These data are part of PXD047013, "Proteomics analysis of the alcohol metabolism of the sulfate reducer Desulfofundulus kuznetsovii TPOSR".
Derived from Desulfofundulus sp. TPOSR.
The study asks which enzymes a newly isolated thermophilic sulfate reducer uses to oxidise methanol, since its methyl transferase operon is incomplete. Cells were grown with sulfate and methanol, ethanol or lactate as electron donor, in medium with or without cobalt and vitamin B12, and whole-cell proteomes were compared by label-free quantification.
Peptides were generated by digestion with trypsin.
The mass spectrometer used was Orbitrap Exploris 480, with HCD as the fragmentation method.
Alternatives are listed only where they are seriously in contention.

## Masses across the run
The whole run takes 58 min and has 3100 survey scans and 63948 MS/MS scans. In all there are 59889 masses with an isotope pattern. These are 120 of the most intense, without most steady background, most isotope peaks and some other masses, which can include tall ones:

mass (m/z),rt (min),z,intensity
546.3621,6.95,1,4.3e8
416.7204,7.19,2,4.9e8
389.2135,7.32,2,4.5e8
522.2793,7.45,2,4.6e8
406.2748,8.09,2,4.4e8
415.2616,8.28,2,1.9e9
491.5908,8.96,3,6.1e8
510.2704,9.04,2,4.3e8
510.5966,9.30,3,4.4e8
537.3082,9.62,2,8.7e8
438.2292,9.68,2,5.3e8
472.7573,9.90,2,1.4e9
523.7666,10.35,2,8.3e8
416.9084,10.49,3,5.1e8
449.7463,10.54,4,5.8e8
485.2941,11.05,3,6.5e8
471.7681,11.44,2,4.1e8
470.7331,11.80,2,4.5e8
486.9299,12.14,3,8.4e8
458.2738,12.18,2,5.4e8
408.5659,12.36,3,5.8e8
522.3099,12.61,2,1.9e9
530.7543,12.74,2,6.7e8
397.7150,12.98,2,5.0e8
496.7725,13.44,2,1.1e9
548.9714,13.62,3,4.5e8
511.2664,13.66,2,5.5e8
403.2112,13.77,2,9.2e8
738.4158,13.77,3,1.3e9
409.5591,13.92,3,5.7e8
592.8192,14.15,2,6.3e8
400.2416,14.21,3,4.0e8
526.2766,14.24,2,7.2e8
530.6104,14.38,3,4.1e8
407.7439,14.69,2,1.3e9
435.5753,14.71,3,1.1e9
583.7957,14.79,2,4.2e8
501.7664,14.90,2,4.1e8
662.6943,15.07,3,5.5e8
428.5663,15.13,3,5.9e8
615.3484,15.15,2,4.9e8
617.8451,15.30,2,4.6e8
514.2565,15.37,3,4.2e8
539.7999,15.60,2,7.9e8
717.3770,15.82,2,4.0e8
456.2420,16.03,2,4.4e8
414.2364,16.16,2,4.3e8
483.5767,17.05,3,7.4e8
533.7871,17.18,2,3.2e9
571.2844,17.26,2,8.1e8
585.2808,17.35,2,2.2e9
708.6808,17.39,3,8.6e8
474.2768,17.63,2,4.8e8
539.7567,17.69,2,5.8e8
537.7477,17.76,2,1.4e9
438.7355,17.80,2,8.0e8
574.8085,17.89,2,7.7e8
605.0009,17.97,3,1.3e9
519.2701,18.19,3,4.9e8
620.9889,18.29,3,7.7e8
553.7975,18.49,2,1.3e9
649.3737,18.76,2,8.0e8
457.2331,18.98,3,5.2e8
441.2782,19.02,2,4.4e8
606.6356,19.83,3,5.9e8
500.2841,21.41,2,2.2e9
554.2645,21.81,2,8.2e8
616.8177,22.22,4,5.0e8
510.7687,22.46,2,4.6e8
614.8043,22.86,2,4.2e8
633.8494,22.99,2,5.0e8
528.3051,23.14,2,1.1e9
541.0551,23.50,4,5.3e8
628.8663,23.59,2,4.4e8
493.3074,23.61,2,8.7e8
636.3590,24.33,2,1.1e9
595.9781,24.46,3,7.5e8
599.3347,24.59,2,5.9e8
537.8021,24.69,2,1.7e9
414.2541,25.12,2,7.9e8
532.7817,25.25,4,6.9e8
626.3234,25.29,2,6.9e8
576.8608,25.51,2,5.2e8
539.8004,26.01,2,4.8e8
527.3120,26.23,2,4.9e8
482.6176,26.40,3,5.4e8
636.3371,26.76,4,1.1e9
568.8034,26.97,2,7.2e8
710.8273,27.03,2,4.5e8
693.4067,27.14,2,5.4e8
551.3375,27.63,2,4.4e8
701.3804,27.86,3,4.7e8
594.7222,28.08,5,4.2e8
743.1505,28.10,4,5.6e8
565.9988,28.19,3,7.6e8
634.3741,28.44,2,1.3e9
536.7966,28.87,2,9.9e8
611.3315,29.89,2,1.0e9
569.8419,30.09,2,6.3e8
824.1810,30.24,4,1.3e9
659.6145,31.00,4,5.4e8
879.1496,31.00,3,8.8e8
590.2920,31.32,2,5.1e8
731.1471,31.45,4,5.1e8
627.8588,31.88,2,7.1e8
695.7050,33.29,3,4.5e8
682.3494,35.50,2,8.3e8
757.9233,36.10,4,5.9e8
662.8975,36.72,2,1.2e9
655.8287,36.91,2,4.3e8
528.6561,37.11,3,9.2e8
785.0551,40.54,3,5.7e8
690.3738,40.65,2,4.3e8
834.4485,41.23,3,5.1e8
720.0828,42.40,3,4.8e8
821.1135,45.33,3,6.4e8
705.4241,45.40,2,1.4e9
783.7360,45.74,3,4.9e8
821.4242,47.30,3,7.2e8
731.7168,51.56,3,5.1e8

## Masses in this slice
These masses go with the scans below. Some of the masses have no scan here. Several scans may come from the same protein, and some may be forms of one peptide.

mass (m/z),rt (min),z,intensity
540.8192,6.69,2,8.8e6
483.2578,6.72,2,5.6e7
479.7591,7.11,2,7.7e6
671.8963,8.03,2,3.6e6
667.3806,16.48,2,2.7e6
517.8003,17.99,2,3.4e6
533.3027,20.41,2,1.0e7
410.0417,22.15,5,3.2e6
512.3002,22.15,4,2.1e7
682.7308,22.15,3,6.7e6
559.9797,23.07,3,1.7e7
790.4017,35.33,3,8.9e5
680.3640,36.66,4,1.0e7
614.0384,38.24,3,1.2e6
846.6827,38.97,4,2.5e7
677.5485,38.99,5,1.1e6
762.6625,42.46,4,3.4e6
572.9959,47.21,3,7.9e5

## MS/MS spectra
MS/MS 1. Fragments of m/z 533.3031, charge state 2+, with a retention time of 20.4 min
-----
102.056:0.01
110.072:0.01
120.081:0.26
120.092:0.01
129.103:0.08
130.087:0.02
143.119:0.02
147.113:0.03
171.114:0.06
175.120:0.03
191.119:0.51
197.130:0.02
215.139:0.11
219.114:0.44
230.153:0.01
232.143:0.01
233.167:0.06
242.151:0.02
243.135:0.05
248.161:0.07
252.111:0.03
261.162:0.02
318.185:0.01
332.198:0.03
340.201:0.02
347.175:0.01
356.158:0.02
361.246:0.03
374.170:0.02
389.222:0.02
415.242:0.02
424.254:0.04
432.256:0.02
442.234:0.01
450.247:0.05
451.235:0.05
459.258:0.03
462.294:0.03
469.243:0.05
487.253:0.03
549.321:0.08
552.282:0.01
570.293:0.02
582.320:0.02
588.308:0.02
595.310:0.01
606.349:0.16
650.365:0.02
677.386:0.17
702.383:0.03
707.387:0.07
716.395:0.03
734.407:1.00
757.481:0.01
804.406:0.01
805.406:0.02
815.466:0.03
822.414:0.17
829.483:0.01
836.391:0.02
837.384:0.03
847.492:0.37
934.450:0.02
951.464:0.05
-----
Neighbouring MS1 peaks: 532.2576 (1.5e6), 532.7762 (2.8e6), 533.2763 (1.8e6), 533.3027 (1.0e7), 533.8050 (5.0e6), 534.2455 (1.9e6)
Matches:
#1 AFIGAGSTITK | 99%
Protein: Bifunctional protein GlmU (glmU, A0A1M6CUI8, Desulfofundulus thermosubterraneus)
Fragment matches: imm(F) at 120.08, y1-18 at 129.10, y1-17 at 130.09, int IG-28 at 143.12, y1 at 147.11, int IG at 171.11, a2 at 191.12, int TI-18 at 197.13, int TI at 215.14, b2 at 219.11, y2-18 at 230.15, int FI-28 at 233.17, int IGA at 242.15, y2 at 248.16, int FI at 261.16, int FIG at 318.19, b3 at 332.20, y3 at 361.25, b4 at 389.22, y9-18^2 at 415.24, y9^2 at 424.25, y4 at 462.29, y5 at 549.32, y6 at 606.35, y7 at 677.39, y8-18 at 716.40, y8 at 734.41, y9-18 at 829.48, y9 at 847.49

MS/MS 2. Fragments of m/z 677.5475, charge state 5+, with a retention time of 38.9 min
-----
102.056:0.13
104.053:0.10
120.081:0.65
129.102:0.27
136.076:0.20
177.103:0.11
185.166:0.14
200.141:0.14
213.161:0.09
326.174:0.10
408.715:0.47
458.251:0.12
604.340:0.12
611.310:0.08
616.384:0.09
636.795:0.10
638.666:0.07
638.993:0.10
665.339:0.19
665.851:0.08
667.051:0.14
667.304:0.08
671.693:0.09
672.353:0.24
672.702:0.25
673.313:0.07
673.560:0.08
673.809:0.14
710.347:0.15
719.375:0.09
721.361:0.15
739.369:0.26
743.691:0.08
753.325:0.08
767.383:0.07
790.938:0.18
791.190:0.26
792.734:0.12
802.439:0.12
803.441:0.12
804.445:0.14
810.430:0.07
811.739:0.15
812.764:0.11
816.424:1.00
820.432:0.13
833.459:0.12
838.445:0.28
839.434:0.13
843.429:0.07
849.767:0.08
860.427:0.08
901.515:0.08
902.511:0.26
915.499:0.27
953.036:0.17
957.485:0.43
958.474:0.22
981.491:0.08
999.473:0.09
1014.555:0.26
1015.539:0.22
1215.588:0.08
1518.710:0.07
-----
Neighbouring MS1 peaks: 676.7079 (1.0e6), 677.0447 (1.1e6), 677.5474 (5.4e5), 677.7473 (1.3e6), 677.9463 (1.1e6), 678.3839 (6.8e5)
Matches:
#1 AGPSTPVEVLGFSEVPHAGDQFFVVPDEKTAR | 90%
Protein: Translation initiation factor IF-2 (infB, A0A1M6B4N7, Desulfofundulus thermosubterraneus)
Fragment matches: imm(E) at 102.06, imm(F) at 120.08, int VL-28 at 185.17, int VL at 213.16, int PVE at 326.17, y7^2 at 408.72, y8^2 at 458.25, y5 at 604.34, int PSTPVE at 611.31, y17^3 at 638.67, y18^3 at 671.69, y6 at 719.38, b8-18 at 721.36, b8 at 739.37, y20^3 at 743.69, y13-18^2 at 767.38, y21^3 at 792.73, y22^3 at 811.74, y7 at 816.42, b9-18 at 820.43, b9 at 838.45, y8 at 915.50, y17^2 at 957.49, y26^3 at 958.47, y9 at 1014.56

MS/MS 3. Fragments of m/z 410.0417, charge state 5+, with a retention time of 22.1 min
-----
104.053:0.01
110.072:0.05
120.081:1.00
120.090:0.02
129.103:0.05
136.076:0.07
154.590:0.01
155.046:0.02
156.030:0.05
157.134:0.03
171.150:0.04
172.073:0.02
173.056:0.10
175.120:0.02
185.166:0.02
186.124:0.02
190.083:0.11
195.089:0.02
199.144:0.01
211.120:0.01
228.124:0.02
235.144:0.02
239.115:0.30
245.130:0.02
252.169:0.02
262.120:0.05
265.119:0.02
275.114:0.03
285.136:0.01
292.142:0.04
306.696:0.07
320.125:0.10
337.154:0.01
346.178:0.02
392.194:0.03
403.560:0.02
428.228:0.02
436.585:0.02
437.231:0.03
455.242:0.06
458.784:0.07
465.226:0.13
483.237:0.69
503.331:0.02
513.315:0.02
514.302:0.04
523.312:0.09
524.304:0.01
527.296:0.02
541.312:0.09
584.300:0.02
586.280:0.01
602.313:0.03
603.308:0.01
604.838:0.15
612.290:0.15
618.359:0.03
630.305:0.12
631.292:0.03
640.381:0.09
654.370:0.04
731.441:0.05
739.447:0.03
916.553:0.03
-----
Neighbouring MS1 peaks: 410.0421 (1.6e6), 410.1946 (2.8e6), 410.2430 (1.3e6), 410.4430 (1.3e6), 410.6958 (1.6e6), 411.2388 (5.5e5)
Matches:
#1 VIRDGVVVYEGKLDSLKR | 99%
Protein: Translation initiation factor IF-2 (infB, A0A1M6B4N7, Desulfofundulus thermosubterraneus)
Fragment matches: imm(Y) at 136.08, y1 at 175.12, a2 at 185.17, y4^2 at 252.17, y10^3 at 403.56, y11^3 at 436.59, y8^2 at 458.78, y4 at 503.33, a5 at 513.32, y9-18^2 at 514.30, b5 at 541.31, y10^2 at 604.84, y5 at 618.36, b6 at 640.38, y11^2 at 654.37, y6 at 731.44, b7 at 739.45, y8 at 916.55

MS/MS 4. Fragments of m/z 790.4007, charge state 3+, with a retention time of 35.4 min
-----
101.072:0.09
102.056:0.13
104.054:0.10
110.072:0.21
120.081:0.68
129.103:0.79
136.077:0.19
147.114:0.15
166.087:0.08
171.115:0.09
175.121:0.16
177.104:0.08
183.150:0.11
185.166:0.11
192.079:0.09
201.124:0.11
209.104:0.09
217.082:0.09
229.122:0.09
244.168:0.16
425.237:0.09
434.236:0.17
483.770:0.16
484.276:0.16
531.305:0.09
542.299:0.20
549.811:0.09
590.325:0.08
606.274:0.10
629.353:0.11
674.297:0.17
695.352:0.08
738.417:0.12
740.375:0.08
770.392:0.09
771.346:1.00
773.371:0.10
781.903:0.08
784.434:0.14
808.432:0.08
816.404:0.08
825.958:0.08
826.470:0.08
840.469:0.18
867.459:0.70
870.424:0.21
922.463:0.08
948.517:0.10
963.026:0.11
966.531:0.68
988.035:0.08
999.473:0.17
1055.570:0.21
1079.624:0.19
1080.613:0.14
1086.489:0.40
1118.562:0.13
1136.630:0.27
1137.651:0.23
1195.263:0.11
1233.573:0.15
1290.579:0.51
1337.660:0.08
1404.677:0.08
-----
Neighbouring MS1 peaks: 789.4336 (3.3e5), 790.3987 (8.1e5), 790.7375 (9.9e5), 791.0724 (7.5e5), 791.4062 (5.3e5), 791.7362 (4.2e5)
Matches:
#1 KAGPSTPVEVLGFSEVPHAGDQF | 99%
Protein: Translation initiation factor IF-2 (infB, A0A1M6B4N7, Desulfofundulus thermosubterraneus)
Fragment matches: imm(Q) at 101.07, imm(E) at 102.06, imm(H) at 110.07, b3-18^2 at 120.08, y1 at 166.09, int LG at 171.12, int VE-28 at 201.12, int HA at 209.10, int SE at 217.08, int VE at 229.12, b9-18^2 at 425.24, b9^2 at 434.24, b10^2 at 483.77, b10^2 isotope at 484.28, b11-18^2 at 531.31, b6 at 542.30, y6 at 674.30, b8 at 738.42, y7 at 771.35, y15^2 at 816.40, b9 at 867.46, y8 at 870.42, b10-18 at 948.52, b10 at 966.53, y9 at 999.47, b11 at 1079.62, y10 at 1086.49, b12 at 1136.63, y11 at 1233.57, y12 at 1290.58

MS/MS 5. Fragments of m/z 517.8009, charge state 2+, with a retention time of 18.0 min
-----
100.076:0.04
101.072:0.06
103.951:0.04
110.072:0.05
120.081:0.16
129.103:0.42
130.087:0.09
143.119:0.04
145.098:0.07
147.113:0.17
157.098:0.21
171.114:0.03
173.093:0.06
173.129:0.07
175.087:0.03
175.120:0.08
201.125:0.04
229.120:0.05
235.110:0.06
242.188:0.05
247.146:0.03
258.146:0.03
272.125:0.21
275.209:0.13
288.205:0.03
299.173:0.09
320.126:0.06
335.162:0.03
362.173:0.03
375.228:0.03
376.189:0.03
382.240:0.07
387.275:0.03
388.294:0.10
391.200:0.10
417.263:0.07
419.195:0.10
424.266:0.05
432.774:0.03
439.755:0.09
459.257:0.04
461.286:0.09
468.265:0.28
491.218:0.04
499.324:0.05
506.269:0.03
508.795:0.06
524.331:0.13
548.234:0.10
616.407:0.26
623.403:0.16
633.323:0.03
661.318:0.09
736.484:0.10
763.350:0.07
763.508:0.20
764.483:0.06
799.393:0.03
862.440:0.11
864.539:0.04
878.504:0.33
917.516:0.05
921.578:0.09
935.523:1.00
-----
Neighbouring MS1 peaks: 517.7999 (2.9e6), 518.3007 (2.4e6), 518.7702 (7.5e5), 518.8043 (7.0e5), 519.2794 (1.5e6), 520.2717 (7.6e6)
Matches:
#1 VGDFVELKK | 99%
Protein: Bifunctional protein GlmU (glmU, A0A1M6CUI8, Desulfofundulus thermosubterraneus)
Fragment matches: imm(F) at 120.08, a2 at 129.10, y1-17 at 130.09, y1 at 147.11, b2 at 157.10, int VE-28 at 201.13, int VE at 229.12, int LK at 242.19, int FV at 247.15, b3 at 272.13, y2 at 275.21, int GDF at 320.13, int DFV at 362.17, int FVE at 376.19, y6^2 at 382.24, y3 at 388.29, a4 at 391.20, b4 at 419.20, y7^2 at 439.76, y8-18^2 at 459.26, y8^2 at 468.27, int DFVE at 491.22, y4-18 at 499.32, precursor-18^2 at 508.80, y5 at 616.41, y7 at 878.50, y8-18 at 917.52, y8 at 935.52

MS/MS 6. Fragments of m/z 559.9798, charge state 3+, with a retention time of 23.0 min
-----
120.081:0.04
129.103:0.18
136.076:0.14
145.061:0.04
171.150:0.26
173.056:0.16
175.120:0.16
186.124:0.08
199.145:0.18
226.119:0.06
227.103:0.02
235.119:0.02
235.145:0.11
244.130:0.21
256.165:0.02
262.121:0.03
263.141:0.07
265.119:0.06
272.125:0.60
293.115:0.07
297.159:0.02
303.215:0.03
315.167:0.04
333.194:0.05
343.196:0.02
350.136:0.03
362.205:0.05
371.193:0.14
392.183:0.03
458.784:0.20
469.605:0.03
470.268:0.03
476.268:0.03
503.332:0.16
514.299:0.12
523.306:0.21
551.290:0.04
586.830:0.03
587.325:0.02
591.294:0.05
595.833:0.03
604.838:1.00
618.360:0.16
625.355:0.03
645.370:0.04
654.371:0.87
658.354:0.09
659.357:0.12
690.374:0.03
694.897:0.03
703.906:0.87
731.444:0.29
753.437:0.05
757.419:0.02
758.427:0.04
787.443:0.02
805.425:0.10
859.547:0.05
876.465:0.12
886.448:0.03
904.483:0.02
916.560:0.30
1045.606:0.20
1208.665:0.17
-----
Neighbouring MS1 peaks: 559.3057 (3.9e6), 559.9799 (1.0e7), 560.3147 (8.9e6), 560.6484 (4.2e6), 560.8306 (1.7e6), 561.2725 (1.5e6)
Against scan 3, the neutral mass is about 368.25 Da lighter. Recurring here: scan 3's y1, y4, y5, y6, y8, y8^2, y10^2 and y11^2. Shifted by that mass: scan 3's b5 to 173.06 (b2 here), b6 to 272.13 (b3 here), b7 to 371.19 (b4 here).
Matches:
#1 DGVVVYEGKLDSLKR | 99%
Protein: Translation initiation factor IF-2 (infB, A0A1M6B4N7, Desulfofundulus thermosubterraneus)
Fragment matches: imm(Y) at 136.08, a2 at 145.06, int VV-28 at 171.15, b2 at 173.06, y1 at 175.12, int GK at 186.12, int VV at 199.15, int VY-28 at 235.15, a3 at 244.13, int GVV at 256.17, int VY at 263.14, int YE-28 at 265.12, b3 at 272.13, int YE at 293.12, int EGK-18 at 297.16, y2 at 303.22, int EGK at 315.17, a4 at 343.20, int YEG at 350.14, b4 at 371.19, int VYE at 392.18, y8^2 at 458.78, y12^3 at 469.61, y4 at 503.33, y9-18^2 at 514.30, y9^2 at 523.31, y10-18^2 at 595.83, y10^2 at 604.84, y5 at 618.36, y11-18^2 at 645.37, y11^2 at 654.37, y12-18^2 at 694.90, y12^2 at 703.91, y6 at 731.44, y13^2 at 753.44, y7 at 859.55, y8 at 916.56, y9 at 1045.61, y10 at 1208.67

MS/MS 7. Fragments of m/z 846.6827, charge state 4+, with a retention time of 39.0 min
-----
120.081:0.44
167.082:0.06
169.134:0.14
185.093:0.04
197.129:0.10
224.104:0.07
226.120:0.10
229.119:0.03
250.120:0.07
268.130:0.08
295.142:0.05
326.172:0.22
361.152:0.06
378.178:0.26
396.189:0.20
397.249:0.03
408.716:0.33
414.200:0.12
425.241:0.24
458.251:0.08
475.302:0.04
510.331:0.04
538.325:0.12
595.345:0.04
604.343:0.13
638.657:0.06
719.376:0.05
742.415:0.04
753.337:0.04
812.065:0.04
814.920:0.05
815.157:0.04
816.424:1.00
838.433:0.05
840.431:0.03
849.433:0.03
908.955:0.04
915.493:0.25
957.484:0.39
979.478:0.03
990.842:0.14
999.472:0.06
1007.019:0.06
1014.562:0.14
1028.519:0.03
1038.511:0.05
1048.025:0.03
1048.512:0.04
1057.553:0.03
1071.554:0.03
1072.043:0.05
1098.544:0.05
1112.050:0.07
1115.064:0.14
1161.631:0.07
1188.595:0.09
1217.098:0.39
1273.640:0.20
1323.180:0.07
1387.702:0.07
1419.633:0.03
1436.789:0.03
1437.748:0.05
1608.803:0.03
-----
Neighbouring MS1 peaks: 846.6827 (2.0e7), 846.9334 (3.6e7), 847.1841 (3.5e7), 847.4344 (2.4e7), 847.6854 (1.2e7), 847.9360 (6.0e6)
The same neutral mass as scan 2, in a different charge state and at about the same time. Shared peaks include scan 2's y6, y7, y7^2, y8, y8^2, y9, y17^2 and y17^3.
Matches:
#1 AGPSTPVEVLGFSEVPHAGDQFFVVPDEKTAR | 99%
Protein: Translation initiation factor IF-2 (infB, A0A1M6B4N7, Desulfofundulus thermosubterraneus)
Fragment matches: imm(F) at 120.08, int PS-18 at 167.08, int PV-28 at 169.13, int PS at 185.09, int PV at 197.13, b3 at 226.12, int VE at 229.12, b4-18 at 295.14, int PVE at 326.17, b5-18 at 396.19, y7^2 at 408.72, b5 at 414.20, int PVEV at 425.24, y8^2 at 458.25, y4 at 475.30, int PVEVL at 538.33, int PVEVLG at 595.35, y5 at 604.34, y17^3 at 638.66, y6 at 719.38, y7 at 816.42, b9 at 838.43, y15^2 at 840.43, y23^3 at 849.43, y16^2 at 908.96, y8 at 915.49, y17^2 at 957.48, y27^3 at 990.84, y18^2 at 1007.02, y9 at 1014.56, b21^2 at 1038.51, b22^2 at 1112.05, y20^2 at 1115.06, y10 at 1161.63, y21^2 at 1188.60, y22^2 at 1217.10, y23^2 at 1273.64, y24^2 at 1323.18, y25^2 at 1387.70, y14 at 1608.80

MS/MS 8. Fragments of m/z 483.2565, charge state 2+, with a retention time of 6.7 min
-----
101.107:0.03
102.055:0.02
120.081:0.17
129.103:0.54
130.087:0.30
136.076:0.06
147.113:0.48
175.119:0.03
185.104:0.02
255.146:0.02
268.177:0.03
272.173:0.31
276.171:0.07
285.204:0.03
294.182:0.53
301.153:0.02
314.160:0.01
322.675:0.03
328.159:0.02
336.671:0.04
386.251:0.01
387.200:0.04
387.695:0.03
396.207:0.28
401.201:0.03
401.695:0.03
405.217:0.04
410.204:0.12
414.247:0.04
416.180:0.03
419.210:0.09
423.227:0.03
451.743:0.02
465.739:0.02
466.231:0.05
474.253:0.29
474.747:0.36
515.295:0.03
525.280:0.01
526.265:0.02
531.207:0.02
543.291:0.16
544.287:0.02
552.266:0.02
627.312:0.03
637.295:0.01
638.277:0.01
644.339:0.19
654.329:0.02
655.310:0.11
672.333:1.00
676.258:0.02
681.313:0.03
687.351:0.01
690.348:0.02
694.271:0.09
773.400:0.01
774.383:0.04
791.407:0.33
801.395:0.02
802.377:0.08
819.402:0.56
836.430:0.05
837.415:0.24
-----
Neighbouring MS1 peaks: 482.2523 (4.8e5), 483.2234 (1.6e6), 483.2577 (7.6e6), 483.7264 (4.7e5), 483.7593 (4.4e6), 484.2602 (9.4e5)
Matches:
#1 KREEEFK | 99%
Protein: Translation initiation factor IF-2 (infB, A0A1M6B4N7, Desulfofundulus thermosubterraneus)
Fragment matches: a1 at 101.11, imm(E) at 102.06, imm(F) at 120.08, y1-18 at 129.10, y1-17 at 130.09, y1 at 147.11, b2-17 at 268.18, y2-18 at 276.17, b2 at 285.20, y2 at 294.18, b5-17^2 at 328.16, b5^2 at 336.67, a3 at 386.25, b6-18^2 at 401.20, b6-17^2 at 401.70, y3-18 at 405.22, b6^2 at 410.20, b3 at 414.25, y6^2 at 419.21, y3 at 423.23, precursor-18^2 at 474.25, precursor-17^2 at 474.75, a4 at 515.30, b4-18 at 525.28, b4-17 at 526.27, b4 at 543.29, y4 at 552.27, a5 at 644.34, b5-18 at 654.33, b5-17 at 655.31, b5 at 672.33, y5 at 681.31, a6 at 791.41, b6-18 at 801.40, b6-17 at 802.38, b6 at 819.40, y6 at 837.42

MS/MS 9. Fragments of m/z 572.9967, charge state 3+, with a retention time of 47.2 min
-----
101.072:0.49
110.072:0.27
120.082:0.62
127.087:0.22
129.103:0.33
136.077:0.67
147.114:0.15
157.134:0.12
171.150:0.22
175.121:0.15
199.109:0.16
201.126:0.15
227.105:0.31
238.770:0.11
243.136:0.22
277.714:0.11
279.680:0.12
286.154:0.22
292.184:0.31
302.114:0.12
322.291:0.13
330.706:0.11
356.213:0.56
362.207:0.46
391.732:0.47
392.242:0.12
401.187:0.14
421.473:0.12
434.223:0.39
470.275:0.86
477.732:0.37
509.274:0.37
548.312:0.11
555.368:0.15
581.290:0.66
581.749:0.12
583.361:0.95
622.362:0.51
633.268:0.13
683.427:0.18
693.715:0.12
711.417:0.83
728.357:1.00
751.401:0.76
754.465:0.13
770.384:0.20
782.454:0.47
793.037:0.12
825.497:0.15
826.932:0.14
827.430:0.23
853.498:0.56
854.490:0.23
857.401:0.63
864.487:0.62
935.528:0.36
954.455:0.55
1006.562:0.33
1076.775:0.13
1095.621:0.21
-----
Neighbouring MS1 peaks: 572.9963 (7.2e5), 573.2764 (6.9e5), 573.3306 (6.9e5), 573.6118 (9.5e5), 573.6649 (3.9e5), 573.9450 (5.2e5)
Matches:
#1 RAEILQAALELFSQK | 99%
Protein: Transcriptional regulator, TetR family (SAMN02745219_00722, A0A1M6CQX2, Desulfofundulus thermosubterraneus)
Fragment matches: imm(Q) at 101.07, imm(F) at 120.08, y1-18 at 129.10, y1 at 147.11, int EI at 243.14, b5^2 at 292.18, b6^2 at 356.21, y3 at 362.21, b7^2 at 391.73, b4 at 470.28, y4 at 509.27, b10^2 at 548.31, a5 at 555.37, b5 at 583.36, y5 at 622.36, a6 at 683.43, b6 at 711.42, y6 at 751.40, a7 at 754.47, b7 at 782.45, a8 at 825.50, b8 at 853.50, y7 at 864.49, y8 at 935.53, y9 at 1006.56, b10 at 1095.62
Probably mixed in: VWDLSYPEFFMQR/3 at m/z 573.28, with y1 at 175.12, b2 at 286.15, b3 at 401.19, y3 at 434.22, y4 at 581.29, y5 at 728.36, y6 at 857.40, y7 at 954.46

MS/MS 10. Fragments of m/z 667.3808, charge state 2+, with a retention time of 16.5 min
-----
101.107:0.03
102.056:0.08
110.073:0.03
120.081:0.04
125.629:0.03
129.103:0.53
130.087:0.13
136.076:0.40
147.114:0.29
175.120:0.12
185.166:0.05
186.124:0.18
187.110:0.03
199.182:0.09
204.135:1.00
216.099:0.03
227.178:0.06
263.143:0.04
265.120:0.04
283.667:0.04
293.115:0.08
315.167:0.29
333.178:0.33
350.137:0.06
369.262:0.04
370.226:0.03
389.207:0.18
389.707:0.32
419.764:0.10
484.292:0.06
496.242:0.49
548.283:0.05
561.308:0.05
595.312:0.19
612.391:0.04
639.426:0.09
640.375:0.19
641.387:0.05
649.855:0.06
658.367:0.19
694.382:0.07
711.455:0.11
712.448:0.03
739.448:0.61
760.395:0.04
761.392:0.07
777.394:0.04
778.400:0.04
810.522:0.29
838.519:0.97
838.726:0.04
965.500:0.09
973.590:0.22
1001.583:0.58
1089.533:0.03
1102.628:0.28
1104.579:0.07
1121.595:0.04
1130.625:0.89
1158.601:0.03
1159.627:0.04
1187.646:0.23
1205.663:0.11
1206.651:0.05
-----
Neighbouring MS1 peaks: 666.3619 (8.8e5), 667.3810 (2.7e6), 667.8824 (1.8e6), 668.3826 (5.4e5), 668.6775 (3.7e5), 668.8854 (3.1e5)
Compared with scan 3, this peptide measures about 712.43 Da lighter. Recurring here: that scan's b6 and b7. Moved by the same mass: that scan's y8 to 204.14 (y2 here).
Matches:
#1 VIRDGVVVYEGK | 99%
Protein: Translation initiation factor IF-2 (infB, A0A1M6B4N7, Desulfofundulus thermosubterraneus)
Fragment matches: imm(K) at 101.11, imm(E) at 102.06, y1-18 at 129.10, y1-17 at 130.09, imm(Y) at 136.08, y1 at 147.11, a2 at 185.17, y2-18 at 186.12, y2-17 at 187.11, y2 at 204.14, int YE-28 at 265.12, int YE at 293.12, y3-18 at 315.17, y3 at 333.18, int YEG at 350.14, b3 at 369.26, b7^2 at 370.23, b8^2 at 419.76, b4 at 484.29, y4 at 496.24, y10^2 at 561.31, y5 at 595.31, b6 at 640.38, precursor-18^2 at 658.37, y6 at 694.38, a7 at 711.46, b7 at 739.45, a8 at 810.52, b8 at 838.52, y9 at 965.50, a9 at 973.59, b9 at 1001.58, a10 at 1102.63, y10-17 at 1104.58, y10 at 1121.60, b10 at 1130.63, b11 at 1187.65

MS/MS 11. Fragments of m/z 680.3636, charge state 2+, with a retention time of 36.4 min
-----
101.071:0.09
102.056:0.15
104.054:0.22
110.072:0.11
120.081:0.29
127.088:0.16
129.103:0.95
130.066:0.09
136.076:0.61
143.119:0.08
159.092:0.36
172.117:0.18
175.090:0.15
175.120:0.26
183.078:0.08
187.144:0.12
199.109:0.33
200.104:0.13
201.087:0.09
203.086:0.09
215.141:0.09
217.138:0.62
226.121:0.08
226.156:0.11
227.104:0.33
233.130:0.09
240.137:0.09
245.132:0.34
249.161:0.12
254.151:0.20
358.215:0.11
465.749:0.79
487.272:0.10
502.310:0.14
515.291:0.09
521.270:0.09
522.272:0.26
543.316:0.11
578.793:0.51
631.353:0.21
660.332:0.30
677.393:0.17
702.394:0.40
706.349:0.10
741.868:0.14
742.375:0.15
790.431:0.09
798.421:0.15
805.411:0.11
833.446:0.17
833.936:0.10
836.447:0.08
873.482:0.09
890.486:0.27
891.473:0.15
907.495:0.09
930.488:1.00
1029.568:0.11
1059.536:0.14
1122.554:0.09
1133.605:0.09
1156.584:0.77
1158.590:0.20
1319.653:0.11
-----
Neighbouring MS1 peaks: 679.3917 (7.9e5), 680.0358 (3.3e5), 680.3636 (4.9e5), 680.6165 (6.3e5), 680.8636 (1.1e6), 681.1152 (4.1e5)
Matches: unassigned
Several fragments fit a peptide of similar m/z: MLLEKTIAEVGTLYPEPMAEAQKR/4 at m/z 680.36, with y1 at 175.12, b2 at 245.13, b3 at 358.22, y4 at 502.31, y5 at 631.35, y6 at 702.39, y8 at 930.49, b9 at 1029.57, y10 at 1156.58

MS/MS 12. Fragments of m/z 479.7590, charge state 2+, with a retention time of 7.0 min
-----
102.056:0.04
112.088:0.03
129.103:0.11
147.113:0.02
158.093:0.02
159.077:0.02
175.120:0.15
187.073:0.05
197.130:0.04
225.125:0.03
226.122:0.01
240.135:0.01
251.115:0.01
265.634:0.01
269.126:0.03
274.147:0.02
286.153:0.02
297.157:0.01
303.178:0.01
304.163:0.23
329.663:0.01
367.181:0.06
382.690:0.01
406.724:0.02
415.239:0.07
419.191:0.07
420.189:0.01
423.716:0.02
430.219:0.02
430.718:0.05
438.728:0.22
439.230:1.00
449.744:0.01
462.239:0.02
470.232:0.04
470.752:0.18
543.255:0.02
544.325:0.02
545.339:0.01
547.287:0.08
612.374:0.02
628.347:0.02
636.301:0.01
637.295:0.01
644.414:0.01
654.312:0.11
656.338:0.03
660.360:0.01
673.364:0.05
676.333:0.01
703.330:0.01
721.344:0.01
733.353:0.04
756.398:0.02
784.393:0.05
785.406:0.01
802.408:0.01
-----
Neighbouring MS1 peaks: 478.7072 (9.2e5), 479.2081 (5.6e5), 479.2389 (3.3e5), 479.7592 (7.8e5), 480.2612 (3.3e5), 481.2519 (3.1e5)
Matches:
#1 EREQLQR | 98%
Protein: Transcriptional regulator, TetR family (SAMN02745219_00722, A0A1M6CQX2, Desulfofundulus thermosubterraneus)
Fragment matches: a1 at 102.06, imm(R-17) at 112.09, y1-17 at 158.09, y1 at 175.12, b2-17 at 269.13, b2 at 286.15, y2 at 303.18, y6-17^2 at 406.72, y6^2 at 415.24, precursor-18^2 at 470.75, b4 at 543.26, y4 at 544.33, a5 at 628.35, b5 at 656.34, y5 at 673.36, a6 at 756.40, b6 at 784.39

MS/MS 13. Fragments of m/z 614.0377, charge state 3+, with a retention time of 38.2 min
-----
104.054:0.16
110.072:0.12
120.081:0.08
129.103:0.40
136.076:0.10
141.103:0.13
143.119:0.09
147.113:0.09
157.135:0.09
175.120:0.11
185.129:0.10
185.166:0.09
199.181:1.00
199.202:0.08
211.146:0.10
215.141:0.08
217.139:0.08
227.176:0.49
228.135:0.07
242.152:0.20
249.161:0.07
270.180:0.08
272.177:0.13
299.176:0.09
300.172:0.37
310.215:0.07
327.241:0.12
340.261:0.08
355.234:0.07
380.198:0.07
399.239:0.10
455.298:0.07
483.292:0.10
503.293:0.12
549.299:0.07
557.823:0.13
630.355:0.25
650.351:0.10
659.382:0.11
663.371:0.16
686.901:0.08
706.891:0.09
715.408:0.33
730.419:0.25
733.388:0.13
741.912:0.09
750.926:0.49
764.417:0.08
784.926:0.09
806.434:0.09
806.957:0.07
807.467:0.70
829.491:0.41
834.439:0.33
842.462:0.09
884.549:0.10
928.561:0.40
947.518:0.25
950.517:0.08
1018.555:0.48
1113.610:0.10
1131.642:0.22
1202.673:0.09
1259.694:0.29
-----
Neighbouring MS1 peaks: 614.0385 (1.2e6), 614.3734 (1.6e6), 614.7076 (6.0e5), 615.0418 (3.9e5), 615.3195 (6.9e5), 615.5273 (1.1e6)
Matches:
#1 LILAGIGALALTTERAEK | 99%
Protein: Polyhydroxyalkanoate synthesis regulator phasin (SAMN02745219_00987, A0A1M6DNP5, Desulfofundulus thermosubterraneus)
Fragment matches: y1-18 at 129.10, y1 at 147.11, int LA-28 at 157.14, int LA at 185.13, a2 at 199.18, int LT at 215.14, b2 at 227.18, int GIG at 228.14, int LAG at 242.15, b3 at 340.26, int ILAG at 355.23, y4 at 503.29, y12^2 at 630.36, y13^2 at 686.90, y14-17^2 at 706.89, y14^2 at 715.41, y6 at 733.39, y15-18^2 at 741.91, y15^2 at 750.93, y16^2 at 807.47, y7 at 834.44, y8 at 947.52, y9 at 1018.56, y10 at 1131.64, y11 at 1202.67, y12 at 1259.69

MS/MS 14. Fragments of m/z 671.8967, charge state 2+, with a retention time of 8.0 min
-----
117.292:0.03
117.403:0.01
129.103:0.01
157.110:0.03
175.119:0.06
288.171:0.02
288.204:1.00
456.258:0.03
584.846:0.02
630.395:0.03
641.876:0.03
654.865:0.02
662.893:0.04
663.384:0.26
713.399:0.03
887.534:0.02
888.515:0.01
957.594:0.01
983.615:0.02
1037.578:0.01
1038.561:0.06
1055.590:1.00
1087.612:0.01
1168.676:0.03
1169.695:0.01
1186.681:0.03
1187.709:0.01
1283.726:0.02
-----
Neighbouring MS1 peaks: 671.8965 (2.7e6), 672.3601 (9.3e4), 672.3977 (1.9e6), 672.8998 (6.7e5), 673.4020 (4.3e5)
Matches:
#1 RVAEKEKVDIR | 99%
Protein: Translation initiation factor IF-2 (infB, A0A1M6B4N7, Desulfofundulus thermosubterraneus)
Fragment matches: y1-18 at 157.11, y1 at 175.12, y2 at 288.20, b4 at 456.26, b10^2 at 584.85, y5 at 630.40, precursor-18^2 at 662.89, precursor-17^2 at 663.38, b6 at 713.40, y7 at 887.53, b9-18 at 1037.58, b9-17 at 1038.56, b9 at 1055.59, y9 at 1087.61, b10 at 1168.68, y10 at 1186.68

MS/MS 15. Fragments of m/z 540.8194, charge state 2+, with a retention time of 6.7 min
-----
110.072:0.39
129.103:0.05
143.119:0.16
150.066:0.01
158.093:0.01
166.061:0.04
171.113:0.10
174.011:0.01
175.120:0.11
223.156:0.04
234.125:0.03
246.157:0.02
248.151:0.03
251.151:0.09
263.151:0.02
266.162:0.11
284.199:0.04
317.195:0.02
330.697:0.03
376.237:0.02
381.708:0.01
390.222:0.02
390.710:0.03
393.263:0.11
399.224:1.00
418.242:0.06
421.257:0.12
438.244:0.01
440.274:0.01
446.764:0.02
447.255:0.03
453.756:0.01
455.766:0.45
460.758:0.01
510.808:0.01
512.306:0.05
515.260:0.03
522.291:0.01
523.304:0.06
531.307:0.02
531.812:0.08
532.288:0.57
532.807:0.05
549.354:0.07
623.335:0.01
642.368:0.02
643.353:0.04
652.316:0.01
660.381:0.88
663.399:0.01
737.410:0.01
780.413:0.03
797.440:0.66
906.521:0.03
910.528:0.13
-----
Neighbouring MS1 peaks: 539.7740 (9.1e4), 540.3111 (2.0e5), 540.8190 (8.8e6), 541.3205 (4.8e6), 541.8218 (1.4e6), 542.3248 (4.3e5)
Matches:
#1 GIIHKNTAAR | 99%
Protein: Small ribosomal subunit protein bS20 (rpsT, A0A1M6AC17, Desulfofundulus thermosubterraneus)
Fragment matches: imm(H) at 110.07, a2 at 143.12, y1-17 at 158.09, b2 at 171.11, y1 at 175.12, int IH-28 at 223.16, y2 at 246.16, int IH at 251.15, int HK at 266.16, b3 at 284.20, y3 at 317.20, y6^2 at 330.70, y7-18^2 at 390.22, y7-17^2 at 390.71, a4 at 393.26, y7^2 at 399.22, y4 at 418.24, b4 at 421.26, y8-18^2 at 446.76, y8-17^2 at 447.26, y8^2 at 455.77, y9^2 at 512.31, y5-17 at 515.26, precursor-18^2 at 531.81, y5 at 532.29, b5 at 549.35, y6-18 at 642.37, y6-17 at 643.35, y6 at 660.38, b6 at 663.40, y7-17 at 780.41, y7 at 797.44, b9 at 906.52, y8 at 910.53

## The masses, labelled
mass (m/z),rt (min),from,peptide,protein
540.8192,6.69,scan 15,GIIHKNTAAR,rpsT
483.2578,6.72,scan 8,KREEEFK,infB
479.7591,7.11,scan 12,EREQLQR,"Transcriptional regulator, TetR family (A0A1M6CQX2)"
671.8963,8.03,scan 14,RVAEKEKVDIR,infB
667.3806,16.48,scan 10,VIRDGVVVYEGK,infB
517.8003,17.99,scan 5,VGDFVELKK,glmU
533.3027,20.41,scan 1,AFIGAGSTITK,glmU
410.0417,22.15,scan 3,VIRDGVVVYEGKLDSLKR,infB
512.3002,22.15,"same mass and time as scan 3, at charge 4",VIRDGVVVYEGKLDSLKR,infB
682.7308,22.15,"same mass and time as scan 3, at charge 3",VIRDGVVVYEGKLDSLKR,infB
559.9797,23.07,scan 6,DGVVVYEGKLDSLKR,infB
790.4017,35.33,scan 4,KAGPSTPVEVLGFSEVPHAGDQF,infB
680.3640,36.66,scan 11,not assigned,-
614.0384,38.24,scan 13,LILAGIGALALTTERAEK,Polyhydroxyalkanoate synthesis regulator phasin (A0A1M6DNP5)
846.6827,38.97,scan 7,AGPSTPVEVLGFSEVPHAGDQFFVVPDEKTAR,infB
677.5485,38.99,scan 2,AGPSTPVEVLGFSEVPHAGDQFFVVPDEKTAR,infB
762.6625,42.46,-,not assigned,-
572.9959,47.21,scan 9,RAEILQAALELFSQK,"Transcriptional regulator, TetR family (A0A1M6CQX2)"

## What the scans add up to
- Scans 1 and 5: 2 peptides of Bifunctional protein GlmU (glmU, A0A1M6CUI8, Desulfofundulus thermosubterraneus). These scans cover residues 343-351 and 418-428 of its 461 residues.
- Scans 2, 3, 4, 6, 7, 8, 10 and 14: 7 peptides of Translation initiation factor IF-2 (infB, A0A1M6B4N7, Desulfofundulus thermosubterraneus). These scans cover residues 579-611, 621-627, 717-727 and 791-808 of its 851 residues.
- Scans 9 and 12: 2 peptides of Transcriptional regulator, TetR family (SAMN02745219_00722, A0A1M6CQX2, Desulfofundulus thermosubterraneus). These scans cover residues 10-31 of its 207 residues.